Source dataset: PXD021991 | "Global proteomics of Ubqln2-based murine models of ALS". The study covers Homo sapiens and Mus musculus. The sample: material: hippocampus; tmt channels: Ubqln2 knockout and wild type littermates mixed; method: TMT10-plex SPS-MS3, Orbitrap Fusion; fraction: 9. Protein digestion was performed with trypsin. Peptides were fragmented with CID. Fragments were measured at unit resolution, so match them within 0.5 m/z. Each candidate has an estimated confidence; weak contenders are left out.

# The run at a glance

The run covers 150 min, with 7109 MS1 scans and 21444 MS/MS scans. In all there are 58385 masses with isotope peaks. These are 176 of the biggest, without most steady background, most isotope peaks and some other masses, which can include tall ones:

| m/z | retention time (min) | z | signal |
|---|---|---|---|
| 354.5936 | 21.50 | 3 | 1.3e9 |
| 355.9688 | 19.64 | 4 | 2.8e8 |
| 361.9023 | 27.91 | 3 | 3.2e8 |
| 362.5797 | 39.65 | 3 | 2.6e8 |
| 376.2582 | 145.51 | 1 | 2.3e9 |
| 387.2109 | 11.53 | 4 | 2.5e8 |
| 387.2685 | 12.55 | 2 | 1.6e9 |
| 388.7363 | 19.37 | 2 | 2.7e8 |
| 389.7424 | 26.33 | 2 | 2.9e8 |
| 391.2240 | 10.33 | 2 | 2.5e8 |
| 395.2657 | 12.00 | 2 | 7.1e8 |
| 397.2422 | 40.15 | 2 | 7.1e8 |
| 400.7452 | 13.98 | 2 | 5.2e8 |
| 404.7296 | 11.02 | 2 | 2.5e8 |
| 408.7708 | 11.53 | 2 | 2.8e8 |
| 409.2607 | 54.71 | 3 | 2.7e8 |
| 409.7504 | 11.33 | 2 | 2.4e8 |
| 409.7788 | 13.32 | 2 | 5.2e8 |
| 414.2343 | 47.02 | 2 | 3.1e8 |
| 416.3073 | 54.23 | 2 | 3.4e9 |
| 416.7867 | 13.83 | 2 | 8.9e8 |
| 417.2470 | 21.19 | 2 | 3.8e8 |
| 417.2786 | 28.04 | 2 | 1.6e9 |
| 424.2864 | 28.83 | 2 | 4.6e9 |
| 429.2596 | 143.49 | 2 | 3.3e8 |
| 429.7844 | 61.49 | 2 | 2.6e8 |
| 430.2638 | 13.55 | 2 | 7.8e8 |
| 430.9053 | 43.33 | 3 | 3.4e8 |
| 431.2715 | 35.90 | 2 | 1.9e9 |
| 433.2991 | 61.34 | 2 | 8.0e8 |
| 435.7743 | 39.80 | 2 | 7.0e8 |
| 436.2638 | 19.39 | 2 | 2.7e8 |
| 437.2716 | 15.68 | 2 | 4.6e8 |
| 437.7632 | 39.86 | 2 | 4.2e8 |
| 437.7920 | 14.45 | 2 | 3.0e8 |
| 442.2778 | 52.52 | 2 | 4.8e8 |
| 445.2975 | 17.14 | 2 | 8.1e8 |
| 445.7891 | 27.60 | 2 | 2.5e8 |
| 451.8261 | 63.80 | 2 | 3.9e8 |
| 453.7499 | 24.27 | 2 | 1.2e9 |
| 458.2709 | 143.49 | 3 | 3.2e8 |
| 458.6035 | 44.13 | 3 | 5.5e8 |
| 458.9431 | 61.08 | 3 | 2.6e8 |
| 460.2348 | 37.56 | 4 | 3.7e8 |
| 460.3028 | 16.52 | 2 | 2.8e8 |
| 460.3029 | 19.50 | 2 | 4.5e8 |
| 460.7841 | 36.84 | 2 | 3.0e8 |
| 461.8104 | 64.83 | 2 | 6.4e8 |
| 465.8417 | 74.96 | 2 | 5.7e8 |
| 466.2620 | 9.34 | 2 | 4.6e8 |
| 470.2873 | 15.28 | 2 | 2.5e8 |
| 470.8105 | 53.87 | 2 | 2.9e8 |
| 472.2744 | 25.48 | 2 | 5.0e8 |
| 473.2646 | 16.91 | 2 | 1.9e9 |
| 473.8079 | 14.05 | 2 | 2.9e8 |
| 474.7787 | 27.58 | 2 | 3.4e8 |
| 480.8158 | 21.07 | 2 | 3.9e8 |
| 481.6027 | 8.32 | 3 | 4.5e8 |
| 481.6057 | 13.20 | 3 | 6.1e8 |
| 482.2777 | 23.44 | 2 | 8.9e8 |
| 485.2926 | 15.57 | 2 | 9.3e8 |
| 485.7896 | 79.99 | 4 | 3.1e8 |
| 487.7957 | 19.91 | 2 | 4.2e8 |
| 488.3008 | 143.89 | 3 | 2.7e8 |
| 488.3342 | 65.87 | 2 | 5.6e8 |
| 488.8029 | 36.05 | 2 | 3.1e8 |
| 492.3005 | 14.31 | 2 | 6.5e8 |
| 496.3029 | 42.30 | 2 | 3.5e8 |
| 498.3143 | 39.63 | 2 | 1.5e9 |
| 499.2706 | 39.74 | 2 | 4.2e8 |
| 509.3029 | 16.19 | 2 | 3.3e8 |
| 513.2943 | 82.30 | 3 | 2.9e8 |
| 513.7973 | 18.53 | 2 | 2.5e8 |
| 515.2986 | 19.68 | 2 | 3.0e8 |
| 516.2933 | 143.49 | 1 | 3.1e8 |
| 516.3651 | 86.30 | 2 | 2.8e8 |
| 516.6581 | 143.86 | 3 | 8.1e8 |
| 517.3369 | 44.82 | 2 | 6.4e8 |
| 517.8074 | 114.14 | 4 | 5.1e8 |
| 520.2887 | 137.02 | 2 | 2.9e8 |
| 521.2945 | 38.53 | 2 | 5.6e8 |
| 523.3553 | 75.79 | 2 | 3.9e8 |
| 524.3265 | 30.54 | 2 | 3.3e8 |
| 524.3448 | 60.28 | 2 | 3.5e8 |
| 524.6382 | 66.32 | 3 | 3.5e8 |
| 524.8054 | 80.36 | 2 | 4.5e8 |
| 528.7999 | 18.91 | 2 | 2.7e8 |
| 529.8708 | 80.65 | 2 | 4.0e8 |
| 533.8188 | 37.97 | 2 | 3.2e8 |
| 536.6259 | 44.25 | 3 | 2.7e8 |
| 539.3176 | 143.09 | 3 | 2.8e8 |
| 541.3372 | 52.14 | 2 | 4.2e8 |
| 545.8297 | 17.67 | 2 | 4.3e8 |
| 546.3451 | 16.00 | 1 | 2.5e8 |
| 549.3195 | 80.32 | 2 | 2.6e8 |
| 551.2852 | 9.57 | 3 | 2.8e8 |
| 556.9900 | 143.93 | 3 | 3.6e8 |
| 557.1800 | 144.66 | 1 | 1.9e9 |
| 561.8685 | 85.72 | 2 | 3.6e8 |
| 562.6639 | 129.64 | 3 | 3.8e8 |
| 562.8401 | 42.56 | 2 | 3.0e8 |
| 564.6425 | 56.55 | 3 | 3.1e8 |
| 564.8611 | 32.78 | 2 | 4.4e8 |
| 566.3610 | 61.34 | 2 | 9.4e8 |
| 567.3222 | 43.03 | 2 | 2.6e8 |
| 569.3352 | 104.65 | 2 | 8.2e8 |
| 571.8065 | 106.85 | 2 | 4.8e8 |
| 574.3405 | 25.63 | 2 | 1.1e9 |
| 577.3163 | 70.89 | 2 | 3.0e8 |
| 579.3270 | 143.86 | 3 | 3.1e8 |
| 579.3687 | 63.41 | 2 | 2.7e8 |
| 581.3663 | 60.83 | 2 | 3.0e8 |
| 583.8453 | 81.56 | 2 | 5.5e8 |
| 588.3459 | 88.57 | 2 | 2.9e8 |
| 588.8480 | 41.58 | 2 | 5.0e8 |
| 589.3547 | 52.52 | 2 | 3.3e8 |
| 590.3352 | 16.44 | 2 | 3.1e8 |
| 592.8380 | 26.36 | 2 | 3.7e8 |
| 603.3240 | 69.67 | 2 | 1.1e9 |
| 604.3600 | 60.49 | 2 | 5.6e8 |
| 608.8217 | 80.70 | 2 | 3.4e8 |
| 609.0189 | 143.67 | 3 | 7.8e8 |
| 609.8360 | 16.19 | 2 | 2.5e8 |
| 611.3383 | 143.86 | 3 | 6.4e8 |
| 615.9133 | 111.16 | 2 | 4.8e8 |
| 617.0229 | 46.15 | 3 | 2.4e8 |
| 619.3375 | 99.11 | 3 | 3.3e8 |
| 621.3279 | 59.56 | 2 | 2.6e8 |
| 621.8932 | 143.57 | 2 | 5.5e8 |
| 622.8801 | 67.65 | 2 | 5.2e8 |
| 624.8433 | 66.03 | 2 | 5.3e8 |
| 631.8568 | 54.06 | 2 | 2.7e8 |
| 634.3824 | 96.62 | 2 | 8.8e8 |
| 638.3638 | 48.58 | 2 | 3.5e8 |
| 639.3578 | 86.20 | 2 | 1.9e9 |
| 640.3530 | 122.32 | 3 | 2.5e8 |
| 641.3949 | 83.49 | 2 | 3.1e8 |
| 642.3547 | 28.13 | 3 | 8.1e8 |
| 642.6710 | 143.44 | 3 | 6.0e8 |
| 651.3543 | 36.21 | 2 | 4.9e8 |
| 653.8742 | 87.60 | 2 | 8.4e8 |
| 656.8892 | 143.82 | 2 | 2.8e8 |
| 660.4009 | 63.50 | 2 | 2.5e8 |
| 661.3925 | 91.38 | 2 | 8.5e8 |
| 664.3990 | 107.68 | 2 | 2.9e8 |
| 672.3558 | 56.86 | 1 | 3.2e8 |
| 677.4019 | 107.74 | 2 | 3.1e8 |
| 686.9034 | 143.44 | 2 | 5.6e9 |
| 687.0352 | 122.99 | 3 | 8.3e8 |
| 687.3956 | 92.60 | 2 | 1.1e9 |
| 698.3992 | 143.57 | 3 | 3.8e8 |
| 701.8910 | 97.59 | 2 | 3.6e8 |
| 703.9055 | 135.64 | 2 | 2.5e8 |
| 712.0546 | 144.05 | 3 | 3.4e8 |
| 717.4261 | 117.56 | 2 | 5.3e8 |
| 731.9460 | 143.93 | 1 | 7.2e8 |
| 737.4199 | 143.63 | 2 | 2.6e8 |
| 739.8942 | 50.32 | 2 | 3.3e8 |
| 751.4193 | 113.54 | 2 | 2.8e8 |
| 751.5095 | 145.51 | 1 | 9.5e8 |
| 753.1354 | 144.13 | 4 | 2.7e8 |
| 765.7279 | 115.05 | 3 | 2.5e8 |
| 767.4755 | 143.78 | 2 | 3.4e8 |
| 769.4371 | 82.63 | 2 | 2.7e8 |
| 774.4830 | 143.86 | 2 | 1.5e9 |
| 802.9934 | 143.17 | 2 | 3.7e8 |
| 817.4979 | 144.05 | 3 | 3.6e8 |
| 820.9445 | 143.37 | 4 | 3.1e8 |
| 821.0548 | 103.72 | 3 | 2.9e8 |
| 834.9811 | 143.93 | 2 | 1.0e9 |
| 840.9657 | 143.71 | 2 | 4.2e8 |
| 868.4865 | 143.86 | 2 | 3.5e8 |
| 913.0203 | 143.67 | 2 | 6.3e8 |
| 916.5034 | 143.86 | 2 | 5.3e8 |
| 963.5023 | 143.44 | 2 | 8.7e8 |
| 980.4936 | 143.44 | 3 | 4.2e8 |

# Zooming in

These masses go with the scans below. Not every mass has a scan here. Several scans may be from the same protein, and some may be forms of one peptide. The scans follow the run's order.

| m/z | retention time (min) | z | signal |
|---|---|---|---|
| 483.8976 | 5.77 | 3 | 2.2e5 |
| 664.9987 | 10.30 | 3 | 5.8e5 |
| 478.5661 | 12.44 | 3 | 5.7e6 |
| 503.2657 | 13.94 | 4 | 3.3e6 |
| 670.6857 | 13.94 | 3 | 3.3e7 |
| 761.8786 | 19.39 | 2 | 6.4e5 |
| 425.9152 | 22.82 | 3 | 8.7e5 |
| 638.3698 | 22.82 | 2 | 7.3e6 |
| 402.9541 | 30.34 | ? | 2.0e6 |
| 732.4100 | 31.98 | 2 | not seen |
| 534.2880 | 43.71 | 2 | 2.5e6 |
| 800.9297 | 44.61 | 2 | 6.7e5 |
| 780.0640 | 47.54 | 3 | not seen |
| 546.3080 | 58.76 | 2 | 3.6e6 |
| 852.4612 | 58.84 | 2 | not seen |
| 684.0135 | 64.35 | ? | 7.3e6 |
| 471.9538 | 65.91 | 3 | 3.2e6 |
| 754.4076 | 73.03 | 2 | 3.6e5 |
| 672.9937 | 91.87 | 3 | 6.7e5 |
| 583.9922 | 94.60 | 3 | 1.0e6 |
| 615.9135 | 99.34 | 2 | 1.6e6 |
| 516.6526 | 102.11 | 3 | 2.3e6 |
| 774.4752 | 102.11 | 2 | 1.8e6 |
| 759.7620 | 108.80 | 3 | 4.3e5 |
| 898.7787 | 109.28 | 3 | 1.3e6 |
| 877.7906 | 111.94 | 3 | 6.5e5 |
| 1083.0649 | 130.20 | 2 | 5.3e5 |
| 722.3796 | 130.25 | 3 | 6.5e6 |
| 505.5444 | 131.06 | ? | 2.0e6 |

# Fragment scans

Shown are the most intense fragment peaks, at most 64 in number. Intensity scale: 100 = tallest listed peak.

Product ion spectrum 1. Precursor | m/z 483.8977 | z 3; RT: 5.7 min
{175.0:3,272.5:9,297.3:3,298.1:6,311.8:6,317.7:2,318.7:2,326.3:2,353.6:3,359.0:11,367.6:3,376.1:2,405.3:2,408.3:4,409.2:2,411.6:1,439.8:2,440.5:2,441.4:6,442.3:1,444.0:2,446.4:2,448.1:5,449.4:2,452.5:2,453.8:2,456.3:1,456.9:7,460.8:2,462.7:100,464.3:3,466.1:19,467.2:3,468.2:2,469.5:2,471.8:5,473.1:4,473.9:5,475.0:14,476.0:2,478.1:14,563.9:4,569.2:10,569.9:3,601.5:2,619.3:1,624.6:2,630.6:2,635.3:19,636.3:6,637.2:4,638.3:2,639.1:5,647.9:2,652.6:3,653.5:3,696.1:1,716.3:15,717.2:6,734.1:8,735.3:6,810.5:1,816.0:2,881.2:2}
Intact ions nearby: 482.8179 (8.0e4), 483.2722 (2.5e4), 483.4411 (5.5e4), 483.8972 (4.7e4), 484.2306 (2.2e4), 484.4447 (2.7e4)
Putative peptide: [TMT6plex]-SSC[Carbamidomethyl]AVM[Oxidation]EQHR
Reliability: secure
Assigned peaks: 175.0 is y1, 569.2 is y4, 408.3 is y6(2+), 272.5 is y6(3+), 635.3 is b4, 734.1 is b5, 367.6 is b5(2+), 359.0 is y5(2+) or b5-H2O(2+), 716.3 is y5 or b5-H2O, 478.1 is prec-H2O(3+), 636.3 is b4 isotope

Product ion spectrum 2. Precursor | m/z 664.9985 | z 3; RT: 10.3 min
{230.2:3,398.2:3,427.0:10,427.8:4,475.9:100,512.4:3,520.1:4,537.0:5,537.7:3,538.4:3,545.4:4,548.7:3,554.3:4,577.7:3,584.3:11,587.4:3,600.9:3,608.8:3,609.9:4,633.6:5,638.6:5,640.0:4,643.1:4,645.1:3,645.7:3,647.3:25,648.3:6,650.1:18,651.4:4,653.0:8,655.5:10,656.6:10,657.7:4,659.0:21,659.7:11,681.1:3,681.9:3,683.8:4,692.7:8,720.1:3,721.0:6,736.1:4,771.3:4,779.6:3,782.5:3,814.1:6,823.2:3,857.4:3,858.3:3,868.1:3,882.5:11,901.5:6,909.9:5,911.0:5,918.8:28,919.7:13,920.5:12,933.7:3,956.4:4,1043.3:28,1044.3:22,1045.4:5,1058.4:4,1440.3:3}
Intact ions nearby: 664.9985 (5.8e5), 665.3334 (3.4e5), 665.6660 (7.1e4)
Putative peptide: [TMT6plex]-PARPPSDSSSTASSSSSR
Reliability: secure
Assigned peaks: 782.5 is y8, 956.4 is y10, 1043.3 is y11, 398.2 is b2, 554.3 is b3, 651.4 is b4, 475.9 is b7(2+), 656.6 is b11(2+), 736.1 is b13(2+), 779.6 is b14(2+), 823.2 is b15(2+), 909.9 is b17(2+), 659.0 is prec-H2O(3+), 1044.3 is y11 isotope

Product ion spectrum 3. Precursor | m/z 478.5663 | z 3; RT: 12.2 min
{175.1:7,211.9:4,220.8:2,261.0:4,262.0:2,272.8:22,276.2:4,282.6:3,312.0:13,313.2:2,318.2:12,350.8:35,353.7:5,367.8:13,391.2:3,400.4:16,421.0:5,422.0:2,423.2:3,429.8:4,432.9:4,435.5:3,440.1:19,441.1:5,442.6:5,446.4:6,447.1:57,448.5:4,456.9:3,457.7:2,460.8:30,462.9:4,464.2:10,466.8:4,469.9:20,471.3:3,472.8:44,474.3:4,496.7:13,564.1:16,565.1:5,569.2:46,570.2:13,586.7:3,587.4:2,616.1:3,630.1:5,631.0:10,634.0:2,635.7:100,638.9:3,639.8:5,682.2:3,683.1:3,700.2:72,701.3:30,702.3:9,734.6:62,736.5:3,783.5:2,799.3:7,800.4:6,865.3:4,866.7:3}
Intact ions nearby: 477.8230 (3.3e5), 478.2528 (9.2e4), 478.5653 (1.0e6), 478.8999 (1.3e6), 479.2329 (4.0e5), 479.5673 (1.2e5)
Compared with scan 1, this peptide measures about 15.99 Da lighter. Recurring here: that scan's b5(2+), y1 and y4. Shifted by that mass, divided by the ion's charge: scan 1's y6(2+) to 400.4.
Putative peptide: [TMT6plex]-SSC[Carbamidomethyl]AVMEQHR
Reliability: secure
Assigned peaks: 175.1 is y1, 312.0 is y2, 440.1 is y3, 569.2 is y4, 700.2 is y5, 350.8 is y5(2+), 799.3 is y6, 400.4 is y6(2+), 564.1 is b3, 318.2 is b4(2+), 367.8 is b5(2+), 865.3 is b6, 472.8 is prec-H2O(3+), 441.1 is y3 isotope, 565.1 is b3 isotope, 570.2 is y4 isotope, 701.3 is y5 isotope

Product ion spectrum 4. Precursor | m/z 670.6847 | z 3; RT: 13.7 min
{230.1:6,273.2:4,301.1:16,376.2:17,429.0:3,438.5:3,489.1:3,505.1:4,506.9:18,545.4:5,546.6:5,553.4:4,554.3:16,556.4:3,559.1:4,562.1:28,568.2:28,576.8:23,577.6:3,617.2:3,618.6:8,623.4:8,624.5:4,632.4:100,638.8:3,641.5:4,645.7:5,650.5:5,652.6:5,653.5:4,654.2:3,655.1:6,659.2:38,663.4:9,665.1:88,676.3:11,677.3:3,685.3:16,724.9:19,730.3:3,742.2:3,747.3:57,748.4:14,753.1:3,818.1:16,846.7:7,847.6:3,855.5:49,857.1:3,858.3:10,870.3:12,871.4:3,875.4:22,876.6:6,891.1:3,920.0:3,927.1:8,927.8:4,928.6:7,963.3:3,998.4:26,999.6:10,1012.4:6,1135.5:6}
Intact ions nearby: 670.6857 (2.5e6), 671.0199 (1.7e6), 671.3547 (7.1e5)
Putative peptide: [TMT6plex]-APGTEGQQHQANGEK[TMT6plex]
Reliability: secure
Assigned peaks: 376.2 is y1, 676.3 is y4, 747.3 is y5, 875.4 is y6, 1012.4 is y7, 506.9 is y7(2+), 663.4 is y10(2+), 855.5 is y14(2+), 301.1 is b1, 685.3 is b5, 742.2 is b6, 870.3 is b7, 998.4 is b8, 1135.5 is b9, 568.2 is b9(2+), 632.4 is b10(2+), 724.9 is b12(2+), 818.1 is b14(2+), 730.3 is y5-NH3, 273.2 is a1, 677.3 is y4 isotope, 748.4 is y5 isotope, 871.4 is b7 isotope, 999.6 is b8 isotope

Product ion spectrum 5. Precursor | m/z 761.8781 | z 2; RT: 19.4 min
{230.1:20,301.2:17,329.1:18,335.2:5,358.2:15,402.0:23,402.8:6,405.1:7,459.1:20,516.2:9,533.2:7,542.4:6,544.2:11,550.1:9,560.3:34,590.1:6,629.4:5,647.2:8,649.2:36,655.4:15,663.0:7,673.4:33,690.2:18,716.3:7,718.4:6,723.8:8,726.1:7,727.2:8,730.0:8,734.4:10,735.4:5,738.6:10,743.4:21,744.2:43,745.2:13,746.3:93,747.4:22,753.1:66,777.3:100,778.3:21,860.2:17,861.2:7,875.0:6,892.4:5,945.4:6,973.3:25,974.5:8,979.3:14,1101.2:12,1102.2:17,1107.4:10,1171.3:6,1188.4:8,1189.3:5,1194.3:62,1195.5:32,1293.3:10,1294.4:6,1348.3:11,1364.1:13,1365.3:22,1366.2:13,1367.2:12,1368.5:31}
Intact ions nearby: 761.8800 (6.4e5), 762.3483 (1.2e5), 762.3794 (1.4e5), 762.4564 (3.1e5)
Putative peptide: [TMT6plex]-VSQSDNIQSC[Carbamidomethyl]R
Reliability: secure
Assigned peaks: 335.2 is y2, 550.1 is y4, 663.0 is y5, 777.3 is y6, 892.4 is y7, 979.3 is y8, 1107.4 is y9, 1194.3 is y10, 329.1 is b1, 544.2 is b3, 746.3 is b5, 860.2 is b6, 973.3 is b7, 1101.2 is b8, 1188.4 is b9, 1348.3 is b10, 405.1 is y3-NH3, 533.2 is y4-NH3, 1171.3 is b9-NH3, 301.2 is a1, 516.2 is a3, 718.4 is a5, 945.4 is a7, 753.1 is prec-H2O(2+), 747.4 is b5 isotope, 778.3 is y6 isotope, 861.2 is b6 isotope, 1189.3 is b9 isotope

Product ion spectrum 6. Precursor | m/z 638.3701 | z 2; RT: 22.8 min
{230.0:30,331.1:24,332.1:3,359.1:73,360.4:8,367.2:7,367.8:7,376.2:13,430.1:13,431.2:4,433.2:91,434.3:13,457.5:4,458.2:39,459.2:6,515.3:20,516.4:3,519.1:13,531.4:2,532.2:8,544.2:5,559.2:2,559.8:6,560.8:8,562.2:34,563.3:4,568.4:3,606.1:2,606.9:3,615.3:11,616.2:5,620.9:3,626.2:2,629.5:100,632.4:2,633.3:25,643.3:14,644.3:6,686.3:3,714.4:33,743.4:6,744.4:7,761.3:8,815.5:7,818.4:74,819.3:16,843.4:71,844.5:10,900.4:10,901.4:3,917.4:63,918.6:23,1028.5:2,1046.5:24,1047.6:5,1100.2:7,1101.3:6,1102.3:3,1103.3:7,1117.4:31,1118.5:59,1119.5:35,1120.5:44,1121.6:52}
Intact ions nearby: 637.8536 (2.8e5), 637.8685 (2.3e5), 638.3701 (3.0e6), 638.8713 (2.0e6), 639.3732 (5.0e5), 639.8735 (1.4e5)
Putative peptide: [TMT6plex]-EVGQAEGK[TMT6plex]
Reliability: secure
Assigned peaks: 376.2 is y1, 433.2 is y2, 562.2 is y3, 633.3 is y4, 761.3 is y5, 818.4 is y6, 917.4 is y7, 359.1 is b1, 458.2 is b2, 515.3 is b3, 643.3 is b4, 714.4 is b5, 843.4 is b6, 544.2 is y3-H2O, 743.4 is y5-H2O, 744.4 is y5-NH3, 626.2 is b4-NH3, 331.1 is a1, 430.1 is a2, 686.3 is a5, 615.3 is y4-H2O or a4, 900.4 is b7 or y7-NH3, 629.5 is prec-H2O(2+), 434.3 is y2 isotope, 516.4 is b3 isotope, 563.3 is y3 isotope, 644.3 is b4 isotope, 819.3 is y6 isotope, 844.5 is b6 isotope

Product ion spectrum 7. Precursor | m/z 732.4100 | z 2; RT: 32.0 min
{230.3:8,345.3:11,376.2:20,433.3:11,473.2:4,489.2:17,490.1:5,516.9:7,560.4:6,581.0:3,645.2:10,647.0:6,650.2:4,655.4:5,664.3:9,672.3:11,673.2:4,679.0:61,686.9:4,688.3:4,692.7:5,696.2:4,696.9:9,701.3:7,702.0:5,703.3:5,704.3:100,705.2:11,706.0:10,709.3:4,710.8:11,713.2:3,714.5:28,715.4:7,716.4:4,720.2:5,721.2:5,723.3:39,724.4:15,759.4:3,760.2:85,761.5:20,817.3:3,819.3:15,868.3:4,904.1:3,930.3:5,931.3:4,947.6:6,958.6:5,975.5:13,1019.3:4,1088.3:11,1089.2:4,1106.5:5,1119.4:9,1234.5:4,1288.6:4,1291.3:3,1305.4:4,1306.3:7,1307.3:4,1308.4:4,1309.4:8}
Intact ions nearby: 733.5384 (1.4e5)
Putative peptide: [TMT6plex]-DTAQDGSAIK[TMT6plex]
Reliability: secure
Assigned peaks: 376.2 is y1, 560.4 is y3, 704.3 is y5, 819.3 is y6, 1119.4 is y9, 345.3 is b1, 645.2 is b4, 760.2 is b5, 817.3 is b6, 904.1 is b7, 975.5 is b8, 1088.3 is b9, 930.3 is y7-NH3, 489.2 is y2 or a3, 723.3 is prec-H2O(2+), 705.2 is y5 isotope, 1089.2 is b9 isotope

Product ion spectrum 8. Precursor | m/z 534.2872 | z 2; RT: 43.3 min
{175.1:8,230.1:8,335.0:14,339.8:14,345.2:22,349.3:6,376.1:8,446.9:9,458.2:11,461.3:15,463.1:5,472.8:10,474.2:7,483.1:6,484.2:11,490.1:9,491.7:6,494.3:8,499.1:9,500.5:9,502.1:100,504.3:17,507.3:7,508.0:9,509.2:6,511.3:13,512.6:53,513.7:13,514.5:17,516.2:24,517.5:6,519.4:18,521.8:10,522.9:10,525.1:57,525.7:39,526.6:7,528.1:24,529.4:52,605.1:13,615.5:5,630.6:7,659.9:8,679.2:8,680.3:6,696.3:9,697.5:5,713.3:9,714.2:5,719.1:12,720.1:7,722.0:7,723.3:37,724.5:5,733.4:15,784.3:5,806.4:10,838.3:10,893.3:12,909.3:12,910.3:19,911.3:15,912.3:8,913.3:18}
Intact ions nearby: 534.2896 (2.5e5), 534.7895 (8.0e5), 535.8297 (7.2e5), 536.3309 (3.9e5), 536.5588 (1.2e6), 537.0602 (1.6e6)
Putative peptide: [TMT6plex]-DLFNSSR
Reliability: secure
Assigned peaks: 175.1 is y1, 349.3 is y3, 463.1 is y4, 723.3 is y6, 345.2 is b1, 458.2 is b2, 605.1 is b3, 719.1 is b4, 806.4 is b5, 893.3 is b6, 525.1 is prec-H2O(2+), 720.1 is b4 isotope

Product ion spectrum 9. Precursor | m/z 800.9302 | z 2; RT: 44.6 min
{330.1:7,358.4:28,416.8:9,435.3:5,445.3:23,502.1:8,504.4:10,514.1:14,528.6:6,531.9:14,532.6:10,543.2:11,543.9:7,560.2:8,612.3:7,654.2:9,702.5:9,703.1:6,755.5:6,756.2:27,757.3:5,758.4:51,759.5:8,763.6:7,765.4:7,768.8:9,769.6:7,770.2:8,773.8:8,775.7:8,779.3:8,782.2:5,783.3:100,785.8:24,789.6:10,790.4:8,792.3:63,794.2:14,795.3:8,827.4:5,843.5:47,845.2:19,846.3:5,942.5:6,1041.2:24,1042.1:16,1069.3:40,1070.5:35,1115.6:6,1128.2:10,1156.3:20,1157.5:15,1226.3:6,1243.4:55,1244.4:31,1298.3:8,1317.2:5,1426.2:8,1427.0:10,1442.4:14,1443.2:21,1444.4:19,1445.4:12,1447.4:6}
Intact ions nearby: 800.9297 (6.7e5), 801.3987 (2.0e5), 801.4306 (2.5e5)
Putative peptide: [TMT6plex]-QSSPESPVSGLQR
Reliability: secure
Assigned peaks: 560.2 is y5, 756.2 is y7, 843.5 is y8, 1069.3 is y10, 1156.3 is y11, 1243.4 is y12, 531.9 is b3, 758.4 is b5, 845.2 is b6, 942.5 is b7, 1041.2 is b8, 1128.2 is b9, 1298.3 is b11, 543.2 is y5-NH3, 1226.3 is y12-NH3, 514.1 is b3-H2O, 612.3 is b4-NH3, 757.3 is y7 isotope, 759.5 is b5 isotope, 846.3 is b6 isotope, 1042.1 is b8 isotope, 1244.4 is y12 isotope

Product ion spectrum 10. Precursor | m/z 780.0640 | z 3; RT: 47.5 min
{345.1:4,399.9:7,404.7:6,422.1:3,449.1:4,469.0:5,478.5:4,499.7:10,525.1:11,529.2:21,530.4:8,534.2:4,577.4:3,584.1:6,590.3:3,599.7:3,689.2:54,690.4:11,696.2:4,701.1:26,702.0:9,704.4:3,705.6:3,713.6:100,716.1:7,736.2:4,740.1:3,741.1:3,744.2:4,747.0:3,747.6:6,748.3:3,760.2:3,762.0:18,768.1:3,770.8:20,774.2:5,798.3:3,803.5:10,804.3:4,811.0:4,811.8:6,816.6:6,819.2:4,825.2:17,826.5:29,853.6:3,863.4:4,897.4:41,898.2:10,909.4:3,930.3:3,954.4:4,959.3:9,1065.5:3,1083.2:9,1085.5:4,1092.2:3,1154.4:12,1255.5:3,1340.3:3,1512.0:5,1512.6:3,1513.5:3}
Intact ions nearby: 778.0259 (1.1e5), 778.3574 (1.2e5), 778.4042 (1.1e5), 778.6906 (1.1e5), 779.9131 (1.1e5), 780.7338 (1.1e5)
Putative peptide: [TMT6plex]-AQGSQPVTSVAEQHPAVC[Carbamidomethyl]SR
Reliability: secure
Assigned peaks: 422.1 is y3, 689.2 is y6, 345.1 is y6(2+), 826.5 is y7, 954.4 is y8, 1083.2 is y9, 1154.4 is y10, 770.8 is y14(2+), 819.2 is y15(2+), 701.1 is b5, 798.3 is b6, 897.4 is b7, 499.7 is b8(2+), 1085.5 is b9, 1255.5 is b11, 1512.6 is b13, 825.2 is b14(2+), 909.4 is b16(2+), 959.3 is b17(2+), 762.0 is y14-H2O(2+), 690.4 is y6 isotope, 702.0 is b5 isotope, 898.2 is b7 isotope, 1513.5 is b13 isotope

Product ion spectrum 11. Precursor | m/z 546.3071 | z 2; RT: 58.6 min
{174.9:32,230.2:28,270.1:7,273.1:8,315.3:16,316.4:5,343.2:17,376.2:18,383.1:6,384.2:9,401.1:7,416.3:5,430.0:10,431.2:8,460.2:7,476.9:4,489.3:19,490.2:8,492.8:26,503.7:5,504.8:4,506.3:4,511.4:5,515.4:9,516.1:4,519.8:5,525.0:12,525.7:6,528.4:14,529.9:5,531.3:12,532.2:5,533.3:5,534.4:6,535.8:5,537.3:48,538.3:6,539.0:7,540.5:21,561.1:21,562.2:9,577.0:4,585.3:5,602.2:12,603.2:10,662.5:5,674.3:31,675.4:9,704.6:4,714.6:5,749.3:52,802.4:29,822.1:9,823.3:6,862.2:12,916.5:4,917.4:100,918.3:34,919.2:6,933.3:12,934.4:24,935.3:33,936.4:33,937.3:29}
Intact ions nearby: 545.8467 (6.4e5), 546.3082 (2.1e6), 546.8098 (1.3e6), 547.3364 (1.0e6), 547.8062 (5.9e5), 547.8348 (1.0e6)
Putative peptide: [TMT6plex]-LSMLQDR
Reliability: favoured
Also possible: [TMT6plex]-ISMIQDR (outside chance)
Assigned peaks, assuming the first: 174.9 is y1, 531.3 is y4, 749.3 is y6, 343.2 is b1, 561.1 is b3, 674.3 is b4, 802.4 is b5, 917.4 is b6, 273.1 is y2-NH3, 401.1 is y3-NH3, 315.3 is a1, 537.3 is prec-H2O(2+), 532.2 is y4 isotope, 562.2 is b3 isotope, 675.4 is b4 isotope, 918.3 is b6 isotope

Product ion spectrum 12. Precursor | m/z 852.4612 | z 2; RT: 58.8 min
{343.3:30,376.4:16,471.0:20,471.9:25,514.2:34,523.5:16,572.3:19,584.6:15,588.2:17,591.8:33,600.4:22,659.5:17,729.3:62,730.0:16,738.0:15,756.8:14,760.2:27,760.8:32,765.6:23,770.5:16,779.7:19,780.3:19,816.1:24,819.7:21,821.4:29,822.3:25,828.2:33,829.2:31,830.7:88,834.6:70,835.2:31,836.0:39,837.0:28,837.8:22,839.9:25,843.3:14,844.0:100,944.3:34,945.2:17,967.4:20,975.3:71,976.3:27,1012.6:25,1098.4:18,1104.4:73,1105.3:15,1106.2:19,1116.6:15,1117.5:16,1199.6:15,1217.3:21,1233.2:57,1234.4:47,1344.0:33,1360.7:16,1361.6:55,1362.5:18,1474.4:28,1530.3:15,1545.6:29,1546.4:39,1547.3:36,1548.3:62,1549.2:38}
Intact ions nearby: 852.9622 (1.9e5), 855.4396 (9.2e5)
Putative peptide: [TMT6plex]-LQEESQTATAQLR
Reliability: secure
Assigned peaks: 588.2 is y5, 760.2 is y7, 975.3 is y9, 1104.4 is y10, 1233.2 is y11, 1361.6 is y12, 343.3 is b1, 471.0 is b2, 600.4 is b3, 729.3 is b4, 816.1 is b5, 944.3 is b6, 1116.6 is b8, 1098.4 is b8-H2O, 1199.6 is b9-H2O, 572.3 is a3, 843.3 is prec-H2O(2+), 945.2 is b6 isotope, 976.3 is y9 isotope, 1105.3 is y10 isotope, 1234.4 is y11 isotope, 1362.5 is y12 isotope

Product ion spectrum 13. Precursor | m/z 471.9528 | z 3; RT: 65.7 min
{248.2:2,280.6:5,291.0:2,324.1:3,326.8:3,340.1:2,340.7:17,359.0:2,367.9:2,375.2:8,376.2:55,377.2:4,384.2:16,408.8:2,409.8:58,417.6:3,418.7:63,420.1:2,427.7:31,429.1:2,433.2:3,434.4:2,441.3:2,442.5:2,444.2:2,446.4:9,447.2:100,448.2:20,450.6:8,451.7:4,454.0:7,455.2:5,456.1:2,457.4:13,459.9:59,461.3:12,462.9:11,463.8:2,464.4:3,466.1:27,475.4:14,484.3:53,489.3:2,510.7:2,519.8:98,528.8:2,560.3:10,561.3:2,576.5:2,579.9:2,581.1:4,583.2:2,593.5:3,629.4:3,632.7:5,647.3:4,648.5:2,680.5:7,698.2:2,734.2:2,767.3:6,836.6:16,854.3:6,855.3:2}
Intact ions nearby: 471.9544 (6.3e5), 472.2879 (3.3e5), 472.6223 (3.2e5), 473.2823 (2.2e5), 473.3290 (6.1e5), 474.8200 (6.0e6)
Putative peptide: [TMT6plex]-HVDVSSIAK[TMT6plex]
Reliability: secure
Assigned peaks: 376.2 is y1, 447.2 is y2, 560.3 is y3, 280.6 is y3(2+), 647.3 is y4, 324.1 is y4(2+), 291.0 is b3(2+), 340.7 is b4(2+), 767.3 is b5, 384.2 is b5(2+), 854.3 is b6, 427.7 is b6(2+), 484.3 is b7(2+), 519.8 is b8(2+), 418.7 is b6-H2O(2+), 377.2 is y1 isotope, 561.3 is y3 isotope, 648.5 is y4 isotope, 855.3 is b6 isotope

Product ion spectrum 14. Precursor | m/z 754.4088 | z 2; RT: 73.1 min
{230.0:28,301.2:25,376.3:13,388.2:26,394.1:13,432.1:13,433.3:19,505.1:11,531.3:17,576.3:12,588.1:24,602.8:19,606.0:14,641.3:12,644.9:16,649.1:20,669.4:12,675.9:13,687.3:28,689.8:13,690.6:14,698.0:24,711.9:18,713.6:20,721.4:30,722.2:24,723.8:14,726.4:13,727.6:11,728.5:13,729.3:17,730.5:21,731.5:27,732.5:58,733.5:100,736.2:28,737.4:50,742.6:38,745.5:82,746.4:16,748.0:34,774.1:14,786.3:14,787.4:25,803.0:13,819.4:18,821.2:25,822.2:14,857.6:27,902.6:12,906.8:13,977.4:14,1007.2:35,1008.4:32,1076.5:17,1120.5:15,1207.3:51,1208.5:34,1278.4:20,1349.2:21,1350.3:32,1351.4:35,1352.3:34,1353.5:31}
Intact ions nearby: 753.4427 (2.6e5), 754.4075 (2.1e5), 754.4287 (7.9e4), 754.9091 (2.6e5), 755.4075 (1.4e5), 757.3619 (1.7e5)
Putative peptide: [TMT6plex]-ASLSVSQTGSWR
Reliability: secure
Assigned peaks: 505.1 is y4, 606.0 is y5, 821.2 is y7, 1007.2 is y9, 1120.5 is y10, 1207.3 is y11, 301.2 is b1, 388.2 is b2, 588.1 is b4, 687.3 is b5, 774.1 is b6, 669.4 is b5-H2O, 745.5 is prec-H2O(2+), 822.2 is y7 isotope, 1208.5 is y11 isotope

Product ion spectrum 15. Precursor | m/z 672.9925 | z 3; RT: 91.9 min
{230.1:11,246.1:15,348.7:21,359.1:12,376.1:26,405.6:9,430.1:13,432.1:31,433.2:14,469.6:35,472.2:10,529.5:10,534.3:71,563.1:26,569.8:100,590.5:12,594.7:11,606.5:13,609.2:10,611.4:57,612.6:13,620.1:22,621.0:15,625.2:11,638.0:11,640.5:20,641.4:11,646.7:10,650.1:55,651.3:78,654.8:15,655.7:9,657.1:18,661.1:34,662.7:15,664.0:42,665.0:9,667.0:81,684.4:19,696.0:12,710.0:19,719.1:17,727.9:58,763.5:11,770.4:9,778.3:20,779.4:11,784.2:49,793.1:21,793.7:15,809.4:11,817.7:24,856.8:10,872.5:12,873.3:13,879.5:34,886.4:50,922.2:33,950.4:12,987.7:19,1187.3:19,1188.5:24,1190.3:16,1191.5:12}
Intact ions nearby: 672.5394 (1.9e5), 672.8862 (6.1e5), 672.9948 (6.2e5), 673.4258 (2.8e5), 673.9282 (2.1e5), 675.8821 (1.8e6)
Putative peptide: [TMT6plex]-EHEALEEATQSMWAR
Reliability: secure
Assigned peaks: 246.1 is y2, 432.1 is y3, 563.1 is y4, 650.1 is y5, 778.3 is y6, 879.5 is y7, 950.4 is y8, 661.1 is y11(2+), 359.1 is b1, 625.2 is b3, 348.7 is b4(2+), 809.4 is b5, 469.6 is b6(2+), 534.3 is b7(2+), 569.8 is b8(2+), 620.1 is b9(2+), 684.4 is b10(2+), 727.9 is b11(2+), 793.7 is b12(2+), 886.4 is b13(2+), 922.2 is b14(2+), 611.4 is b9-H2O(2+), 784.2 is b12-H2O(2+), 667.0 is prec-H2O(3+), 779.4 is y6 isotope

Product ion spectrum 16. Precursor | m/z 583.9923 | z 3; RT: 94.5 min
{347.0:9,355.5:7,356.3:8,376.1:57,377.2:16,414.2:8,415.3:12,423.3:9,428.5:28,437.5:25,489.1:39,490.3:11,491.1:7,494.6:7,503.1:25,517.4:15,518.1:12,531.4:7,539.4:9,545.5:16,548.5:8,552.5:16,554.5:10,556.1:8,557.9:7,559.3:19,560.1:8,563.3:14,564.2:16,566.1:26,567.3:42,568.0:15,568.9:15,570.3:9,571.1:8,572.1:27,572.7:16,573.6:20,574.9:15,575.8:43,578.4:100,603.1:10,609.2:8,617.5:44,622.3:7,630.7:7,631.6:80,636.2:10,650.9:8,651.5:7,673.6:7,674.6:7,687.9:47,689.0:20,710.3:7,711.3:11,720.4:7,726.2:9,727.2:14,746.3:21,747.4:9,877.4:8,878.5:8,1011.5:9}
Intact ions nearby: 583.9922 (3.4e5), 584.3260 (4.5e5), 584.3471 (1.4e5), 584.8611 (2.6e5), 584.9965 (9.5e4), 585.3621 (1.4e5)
Putative peptide: [TMT6plex]-EIHTYMEQLK[TMT6plex]
Reliability: secure
Assigned peaks: 376.1 is y1, 489.1 is y2, 617.5 is y3, 746.3 is y4, 877.4 is y5, 609.2 is b3, 710.3 is b4, 355.5 is b4(2+), 437.5 is b5(2+), 567.3 is b7(2+), 631.6 is b8(2+), 687.9 is b9(2+), 630.7 is y8-H2O(2+), 622.3 is b8-H2O(2+), 377.2 is y1 isotope, 490.3 is y2 isotope, 747.4 is y4 isotope

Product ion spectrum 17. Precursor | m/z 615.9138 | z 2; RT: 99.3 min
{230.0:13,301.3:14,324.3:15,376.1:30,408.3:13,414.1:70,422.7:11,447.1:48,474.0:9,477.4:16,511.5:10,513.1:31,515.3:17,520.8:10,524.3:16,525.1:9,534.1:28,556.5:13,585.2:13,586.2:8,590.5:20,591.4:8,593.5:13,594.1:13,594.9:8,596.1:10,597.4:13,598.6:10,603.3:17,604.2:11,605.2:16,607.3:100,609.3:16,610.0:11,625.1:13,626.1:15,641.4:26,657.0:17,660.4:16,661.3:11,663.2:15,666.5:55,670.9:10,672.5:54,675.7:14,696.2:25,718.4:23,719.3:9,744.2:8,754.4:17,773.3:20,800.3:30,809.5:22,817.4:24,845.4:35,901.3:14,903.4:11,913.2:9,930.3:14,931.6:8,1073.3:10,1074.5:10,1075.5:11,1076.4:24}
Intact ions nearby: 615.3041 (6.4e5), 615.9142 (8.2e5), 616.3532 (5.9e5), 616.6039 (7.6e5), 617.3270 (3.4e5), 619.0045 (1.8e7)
Putative peptide: [TMT6plex]-ALVQLTK[TMT6plex]
Reliability: secure
Assigned peaks: 376.1 is y1, 477.4 is y2, 590.5 is y3, 718.4 is y4, 817.4 is y5, 301.3 is b1, 414.1 is b2, 513.1 is b3, 641.4 is b4, 754.4 is b5, 591.4 is y3 isotope, 719.3 is y4 isotope

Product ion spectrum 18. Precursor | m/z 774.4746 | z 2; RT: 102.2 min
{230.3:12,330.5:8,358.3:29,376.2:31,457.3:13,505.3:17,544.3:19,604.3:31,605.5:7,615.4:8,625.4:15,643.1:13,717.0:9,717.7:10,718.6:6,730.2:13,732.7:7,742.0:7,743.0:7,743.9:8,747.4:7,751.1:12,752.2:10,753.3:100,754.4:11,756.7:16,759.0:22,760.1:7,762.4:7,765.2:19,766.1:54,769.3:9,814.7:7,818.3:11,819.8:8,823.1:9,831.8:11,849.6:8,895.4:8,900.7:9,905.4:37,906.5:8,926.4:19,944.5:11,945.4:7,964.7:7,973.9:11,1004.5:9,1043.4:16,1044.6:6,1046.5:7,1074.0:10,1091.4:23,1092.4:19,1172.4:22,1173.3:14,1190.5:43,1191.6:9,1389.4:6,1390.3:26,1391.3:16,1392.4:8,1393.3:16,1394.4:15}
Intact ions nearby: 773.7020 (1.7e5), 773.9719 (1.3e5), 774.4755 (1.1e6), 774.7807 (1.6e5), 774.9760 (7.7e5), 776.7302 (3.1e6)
Putative peptide: [TMT6plex]-QVSVSTIVEK[TMT6plex]
Reliability: secure
Assigned peaks: 376.2 is y1, 505.3 is y2, 604.3 is y3, 818.3 is y5, 905.4 is y6, 1004.5 is y7, 1091.4 is y8, 1190.5 is y9, 457.3 is b2, 544.3 is b3, 643.1 is b4, 730.2 is b5, 944.5 is b7, 1043.4 is b8, 1172.4 is b9, 625.4 is b4-H2O, 926.4 is b7-H2O, 615.4 is a4, 765.2 is prec-H2O(2+), 605.5 is y3 isotope, 906.5 is y6 isotope, 945.4 is b7 isotope, 1044.6 is b8 isotope, 1092.4 is y8 isotope, 1173.3 is b9 isotope, 1191.6 is y9 isotope

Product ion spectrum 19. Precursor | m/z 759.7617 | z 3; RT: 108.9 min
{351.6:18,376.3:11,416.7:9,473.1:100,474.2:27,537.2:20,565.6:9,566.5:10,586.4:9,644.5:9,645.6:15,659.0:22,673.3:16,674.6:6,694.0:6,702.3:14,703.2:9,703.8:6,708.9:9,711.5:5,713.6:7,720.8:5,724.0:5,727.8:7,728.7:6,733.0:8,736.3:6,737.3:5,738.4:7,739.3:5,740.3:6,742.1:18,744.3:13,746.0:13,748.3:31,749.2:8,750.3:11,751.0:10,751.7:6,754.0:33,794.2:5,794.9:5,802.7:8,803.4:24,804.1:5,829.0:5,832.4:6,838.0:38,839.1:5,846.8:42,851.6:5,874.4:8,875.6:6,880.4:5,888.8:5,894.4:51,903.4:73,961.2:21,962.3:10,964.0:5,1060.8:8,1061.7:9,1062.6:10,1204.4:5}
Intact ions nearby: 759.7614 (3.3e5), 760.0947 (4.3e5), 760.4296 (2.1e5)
Putative peptide: [TMT6plex]-K[TMT6plex]DEIEGWSNSSLPK[TMT6plex]
Reliability: secure
Assigned peaks: 376.3 is y1, 473.1 is y2, 586.4 is y3, 673.3 is y4, 874.4 is y6, 961.2 is y7, 1204.4 is y9, 724.0 is y11(2+), 351.6 is b2(2+), 537.2 is b5(2+), 659.0 is b7(2+), 802.7 is b10(2+), 846.8 is b11(2+), 903.4 is b12(2+), 750.3 is b9-H2O(2+), 702.3 is b2 or b8(2+), 894.4 is b12-H2O(2+) or b12-NH3(2+), 754.0 is prec-H2O(3+), 474.2 is y2 isotope, 875.6 is y6 isotope, 962.3 is y7 isotope

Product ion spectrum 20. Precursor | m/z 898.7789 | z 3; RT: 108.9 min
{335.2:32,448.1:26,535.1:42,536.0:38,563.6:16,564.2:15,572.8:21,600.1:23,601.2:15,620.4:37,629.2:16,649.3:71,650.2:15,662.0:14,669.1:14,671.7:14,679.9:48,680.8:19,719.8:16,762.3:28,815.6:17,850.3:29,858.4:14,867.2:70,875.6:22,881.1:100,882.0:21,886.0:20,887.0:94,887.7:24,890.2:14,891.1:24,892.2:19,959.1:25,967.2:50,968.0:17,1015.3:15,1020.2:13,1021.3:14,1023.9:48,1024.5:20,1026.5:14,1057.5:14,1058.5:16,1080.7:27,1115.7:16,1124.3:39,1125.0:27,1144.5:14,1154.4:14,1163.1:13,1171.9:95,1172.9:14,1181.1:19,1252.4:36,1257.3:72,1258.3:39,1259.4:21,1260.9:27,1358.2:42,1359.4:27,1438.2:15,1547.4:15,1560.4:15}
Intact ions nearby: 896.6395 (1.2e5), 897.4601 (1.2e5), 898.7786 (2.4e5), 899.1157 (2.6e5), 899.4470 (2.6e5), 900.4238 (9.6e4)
Putative peptide: [TMT6plex]-ELQSQQNSITSTQEELNSLC[Carbamidomethyl]R
Reliability: secure
Assigned peaks: 335.2 is y2, 448.1 is y3, 535.1 is y4, 649.3 is y5, 762.3 is y6, 891.1 is y7, 1020.2 is y8, 719.8 is y12(2+), 600.1 is b3, 1057.5 is b7, 1144.5 is b8, 572.8 is b8(2+), 1257.3 is b9, 679.9 is b10(2+), 967.2 is b15(2+), 1023.9 is b16(2+), 1080.7 is b17(2+), 1124.3 is b18(2+), 1260.9 is b20(2+), 669.1 is y11(2+) or b4-H2O, 650.2 is y5 isotope, 1258.3 is b9 isotope

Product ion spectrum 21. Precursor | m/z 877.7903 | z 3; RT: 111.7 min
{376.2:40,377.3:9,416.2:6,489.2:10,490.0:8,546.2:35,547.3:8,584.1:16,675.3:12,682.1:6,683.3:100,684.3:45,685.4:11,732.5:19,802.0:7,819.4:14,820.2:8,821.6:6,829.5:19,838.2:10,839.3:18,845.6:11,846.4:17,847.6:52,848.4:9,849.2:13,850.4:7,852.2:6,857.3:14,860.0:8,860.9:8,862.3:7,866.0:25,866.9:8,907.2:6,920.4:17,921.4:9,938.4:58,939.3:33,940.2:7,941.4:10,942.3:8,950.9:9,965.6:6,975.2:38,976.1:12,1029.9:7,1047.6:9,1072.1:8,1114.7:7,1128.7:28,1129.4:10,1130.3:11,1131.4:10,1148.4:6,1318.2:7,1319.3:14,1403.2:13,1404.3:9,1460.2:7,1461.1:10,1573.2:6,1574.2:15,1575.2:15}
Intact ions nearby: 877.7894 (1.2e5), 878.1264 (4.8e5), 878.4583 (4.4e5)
Putative peptide: [TMT6plex]-DAPAVPSAPPSYEEATSGEGLK[TMT6plex]
Reliability: secure
Assigned peaks: 376.2 is y1, 489.2 is y2, 546.2 is y3, 675.3 is y4, 732.5 is y5, 819.4 is y6, 920.4 is y7, 847.6 is y14(2+), 975.2 is y17(2+), 416.2 is b2, 683.3 is b5, 938.4 is b8, 950.9 is b17(2+), 1072.1 is b20(2+), 1128.7 is b21(2+), 941.4 is b17-H2O(2+), 377.3 is y1 isotope, 547.3 is y3 isotope, 684.3 is b5 isotope, 820.2 is y6 isotope, 921.4 is y7 isotope, 939.3 is b8 isotope

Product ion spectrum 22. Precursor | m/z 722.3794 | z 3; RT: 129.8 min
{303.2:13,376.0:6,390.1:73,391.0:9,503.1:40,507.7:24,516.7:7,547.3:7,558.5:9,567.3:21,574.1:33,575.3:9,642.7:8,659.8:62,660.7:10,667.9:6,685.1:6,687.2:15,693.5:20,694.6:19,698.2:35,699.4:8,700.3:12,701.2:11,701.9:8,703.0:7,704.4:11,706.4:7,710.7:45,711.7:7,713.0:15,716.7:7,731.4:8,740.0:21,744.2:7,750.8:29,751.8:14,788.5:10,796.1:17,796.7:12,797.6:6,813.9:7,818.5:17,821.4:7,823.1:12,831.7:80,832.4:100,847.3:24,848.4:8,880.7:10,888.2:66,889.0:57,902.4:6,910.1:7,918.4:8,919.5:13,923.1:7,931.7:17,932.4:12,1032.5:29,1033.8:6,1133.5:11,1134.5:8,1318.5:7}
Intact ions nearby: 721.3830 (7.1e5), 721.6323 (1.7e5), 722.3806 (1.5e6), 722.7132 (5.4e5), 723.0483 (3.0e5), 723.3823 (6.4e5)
Putative peptide: [TMT6plex]-PNYDVTLTNAC[Carbamidomethyl]IALSQR
Reliability: secure
Assigned peaks: 303.2 is y2, 390.1 is y3, 503.1 is y4, 574.1 is y5, 687.2 is y6, 847.3 is y7, 918.4 is y8, 818.5 is b5, 1318.5 is b10, 659.8 is b10(2+), 740.0 is b11(2+), 796.1 is b12(2+), 832.4 is b13(2+), 888.2 is b14(2+), 931.7 is b15(2+), 902.4 is b6-NH3, 823.1 is b13-H2O(2+), 923.1 is b15-H2O(2+), 558.5 is b8-H2O(2+) or y10-H2O(2+), 567.3 is y10(2+) or b8(2+), 1032.5 is b7 or y9, 1133.5 is y10 or b8, 391.0 is y3 isotope, 575.3 is y5 isotope, 848.4 is y7 isotope

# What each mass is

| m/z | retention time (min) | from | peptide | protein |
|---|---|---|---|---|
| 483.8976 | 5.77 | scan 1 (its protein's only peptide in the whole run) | [TMT6plex]-SSC[Carbamidomethyl]AVM[Oxidation]EQHR | Itgb8 (rests on one peptide) |
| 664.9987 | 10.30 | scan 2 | [TMT6plex]-PARPPSDSSSTASSSSSR | Nav3 |
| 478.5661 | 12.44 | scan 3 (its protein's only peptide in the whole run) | [TMT6plex]-SSC[Carbamidomethyl]AVMEQHR | Itgb8 (rests on one peptide) |
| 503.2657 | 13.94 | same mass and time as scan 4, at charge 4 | [TMT6plex]-APGTEGQQHQANGEK[TMT6plex] | Faim2 |
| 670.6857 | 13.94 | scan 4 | [TMT6plex]-APGTEGQQHQANGEK[TMT6plex] | Faim2 |
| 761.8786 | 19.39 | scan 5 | [TMT6plex]-VSQSDNIQSC[Carbamidomethyl]R | RIKEN cDNA D430041D05 gene (A0A2R8VKG2) |
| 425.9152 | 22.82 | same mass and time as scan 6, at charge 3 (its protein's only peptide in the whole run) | [TMT6plex]-EVGQAEGK[TMT6plex] | Xk (rests on one peptide) |
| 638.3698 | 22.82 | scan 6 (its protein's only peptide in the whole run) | [TMT6plex]-EVGQAEGK[TMT6plex] | Xk (rests on one peptide) |
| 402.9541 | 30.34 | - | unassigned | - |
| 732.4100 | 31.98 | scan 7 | [TMT6plex]-DTAQDGSAIK[TMT6plex] | RIKEN cDNA D430041D05 gene (A0A2R8VKG2) |
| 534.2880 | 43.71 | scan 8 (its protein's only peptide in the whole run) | [TMT6plex]-DLFNSSR | Nacc1 (rests on one peptide) |
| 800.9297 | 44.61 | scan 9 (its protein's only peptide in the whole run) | [TMT6plex]-QSSPESPVSGLQR | Irak1 (rests on one peptide) |
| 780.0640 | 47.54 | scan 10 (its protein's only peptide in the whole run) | [TMT6plex]-AQGSQPVTSVAEQHPAVC[Carbamidomethyl]SR | Kmt2d (rests on one peptide) |
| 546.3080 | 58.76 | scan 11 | [TMT6plex]-LSMLQDR (I or L uncertain) | Syne1 (or a close relative) |
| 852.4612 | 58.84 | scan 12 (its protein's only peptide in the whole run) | [TMT6plex]-LQEESQTATAQLR | Sipa1l2 (rests on one peptide) |
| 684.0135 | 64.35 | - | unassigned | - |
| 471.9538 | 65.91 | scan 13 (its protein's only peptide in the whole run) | [TMT6plex]-HVDVSSIAK[TMT6plex] | Mapk10 (rests on one peptide) |
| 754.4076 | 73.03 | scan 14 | [TMT6plex]-ASLSVSQTGSWR | Nav3 |
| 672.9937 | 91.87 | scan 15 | [TMT6plex]-EHEALEEATQSMWAR | Syne1 |
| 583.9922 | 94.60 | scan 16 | [TMT6plex]-EIHTYMEQLK[TMT6plex] | Syne1 |
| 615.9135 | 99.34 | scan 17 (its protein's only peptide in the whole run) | [TMT6plex]-ALVQLTK[TMT6plex] | Gemin4 (rests on one peptide) |
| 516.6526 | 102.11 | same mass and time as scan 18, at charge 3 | [TMT6plex]-QVSVSTIVEK[TMT6plex] | Syne1 |
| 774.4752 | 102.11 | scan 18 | [TMT6plex]-QVSVSTIVEK[TMT6plex] | Syne1 |
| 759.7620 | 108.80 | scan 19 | [TMT6plex]-K[TMT6plex]DEIEGWSNSSLPK[TMT6plex] | Syne1 |
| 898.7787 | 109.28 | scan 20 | [TMT6plex]-ELQSQQNSITSTQEELNSLC[Carbamidomethyl]R | Syne1 |
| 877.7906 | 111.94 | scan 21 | [TMT6plex]-DAPAVPSAPPSYEEATSGEGLK[TMT6plex] | Faim2 |
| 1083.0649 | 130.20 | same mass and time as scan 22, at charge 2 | [TMT6plex]-PNYDVTLTNAC[Carbamidomethyl]IALSQR | Lta4h |
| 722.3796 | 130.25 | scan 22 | [TMT6plex]-PNYDVTLTNAC[Carbamidomethyl]IALSQR | Lta4h |
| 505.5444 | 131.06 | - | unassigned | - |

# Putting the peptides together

- Scans 2 and 14: 2 peptides of Neuron navigator 3 (Nav3, Q80TN7). These scans cover residues 980-991 and 1836-1853 of its 2359 residues.
- Scans 4 and 21: 2 peptides of Protein lifeguard 2 (Faim2, Q8K097). These scans cover residues 12-26 and 28-49 of its 317 residues.
- Scans 5 and 7: 2 peptides of RIKEN cDNA D430041D05 gene (D430041D05Rik, A0A2R8VKG2). These scans cover residues 1199-1209 and 1519-1528 of its 2099 residues.
- Scans 11, 15, 16, 18, 19 and 20: 6 peptides of Nesprin-1 (Syne1, Q6ZWR6). These scans cover residues 2204-2217, 2346-2366, 2623-2637, 3787-3796, 4184-4193 and 5274-5280 of its 8799 residues. 1 of the peptides could also come from a close relative.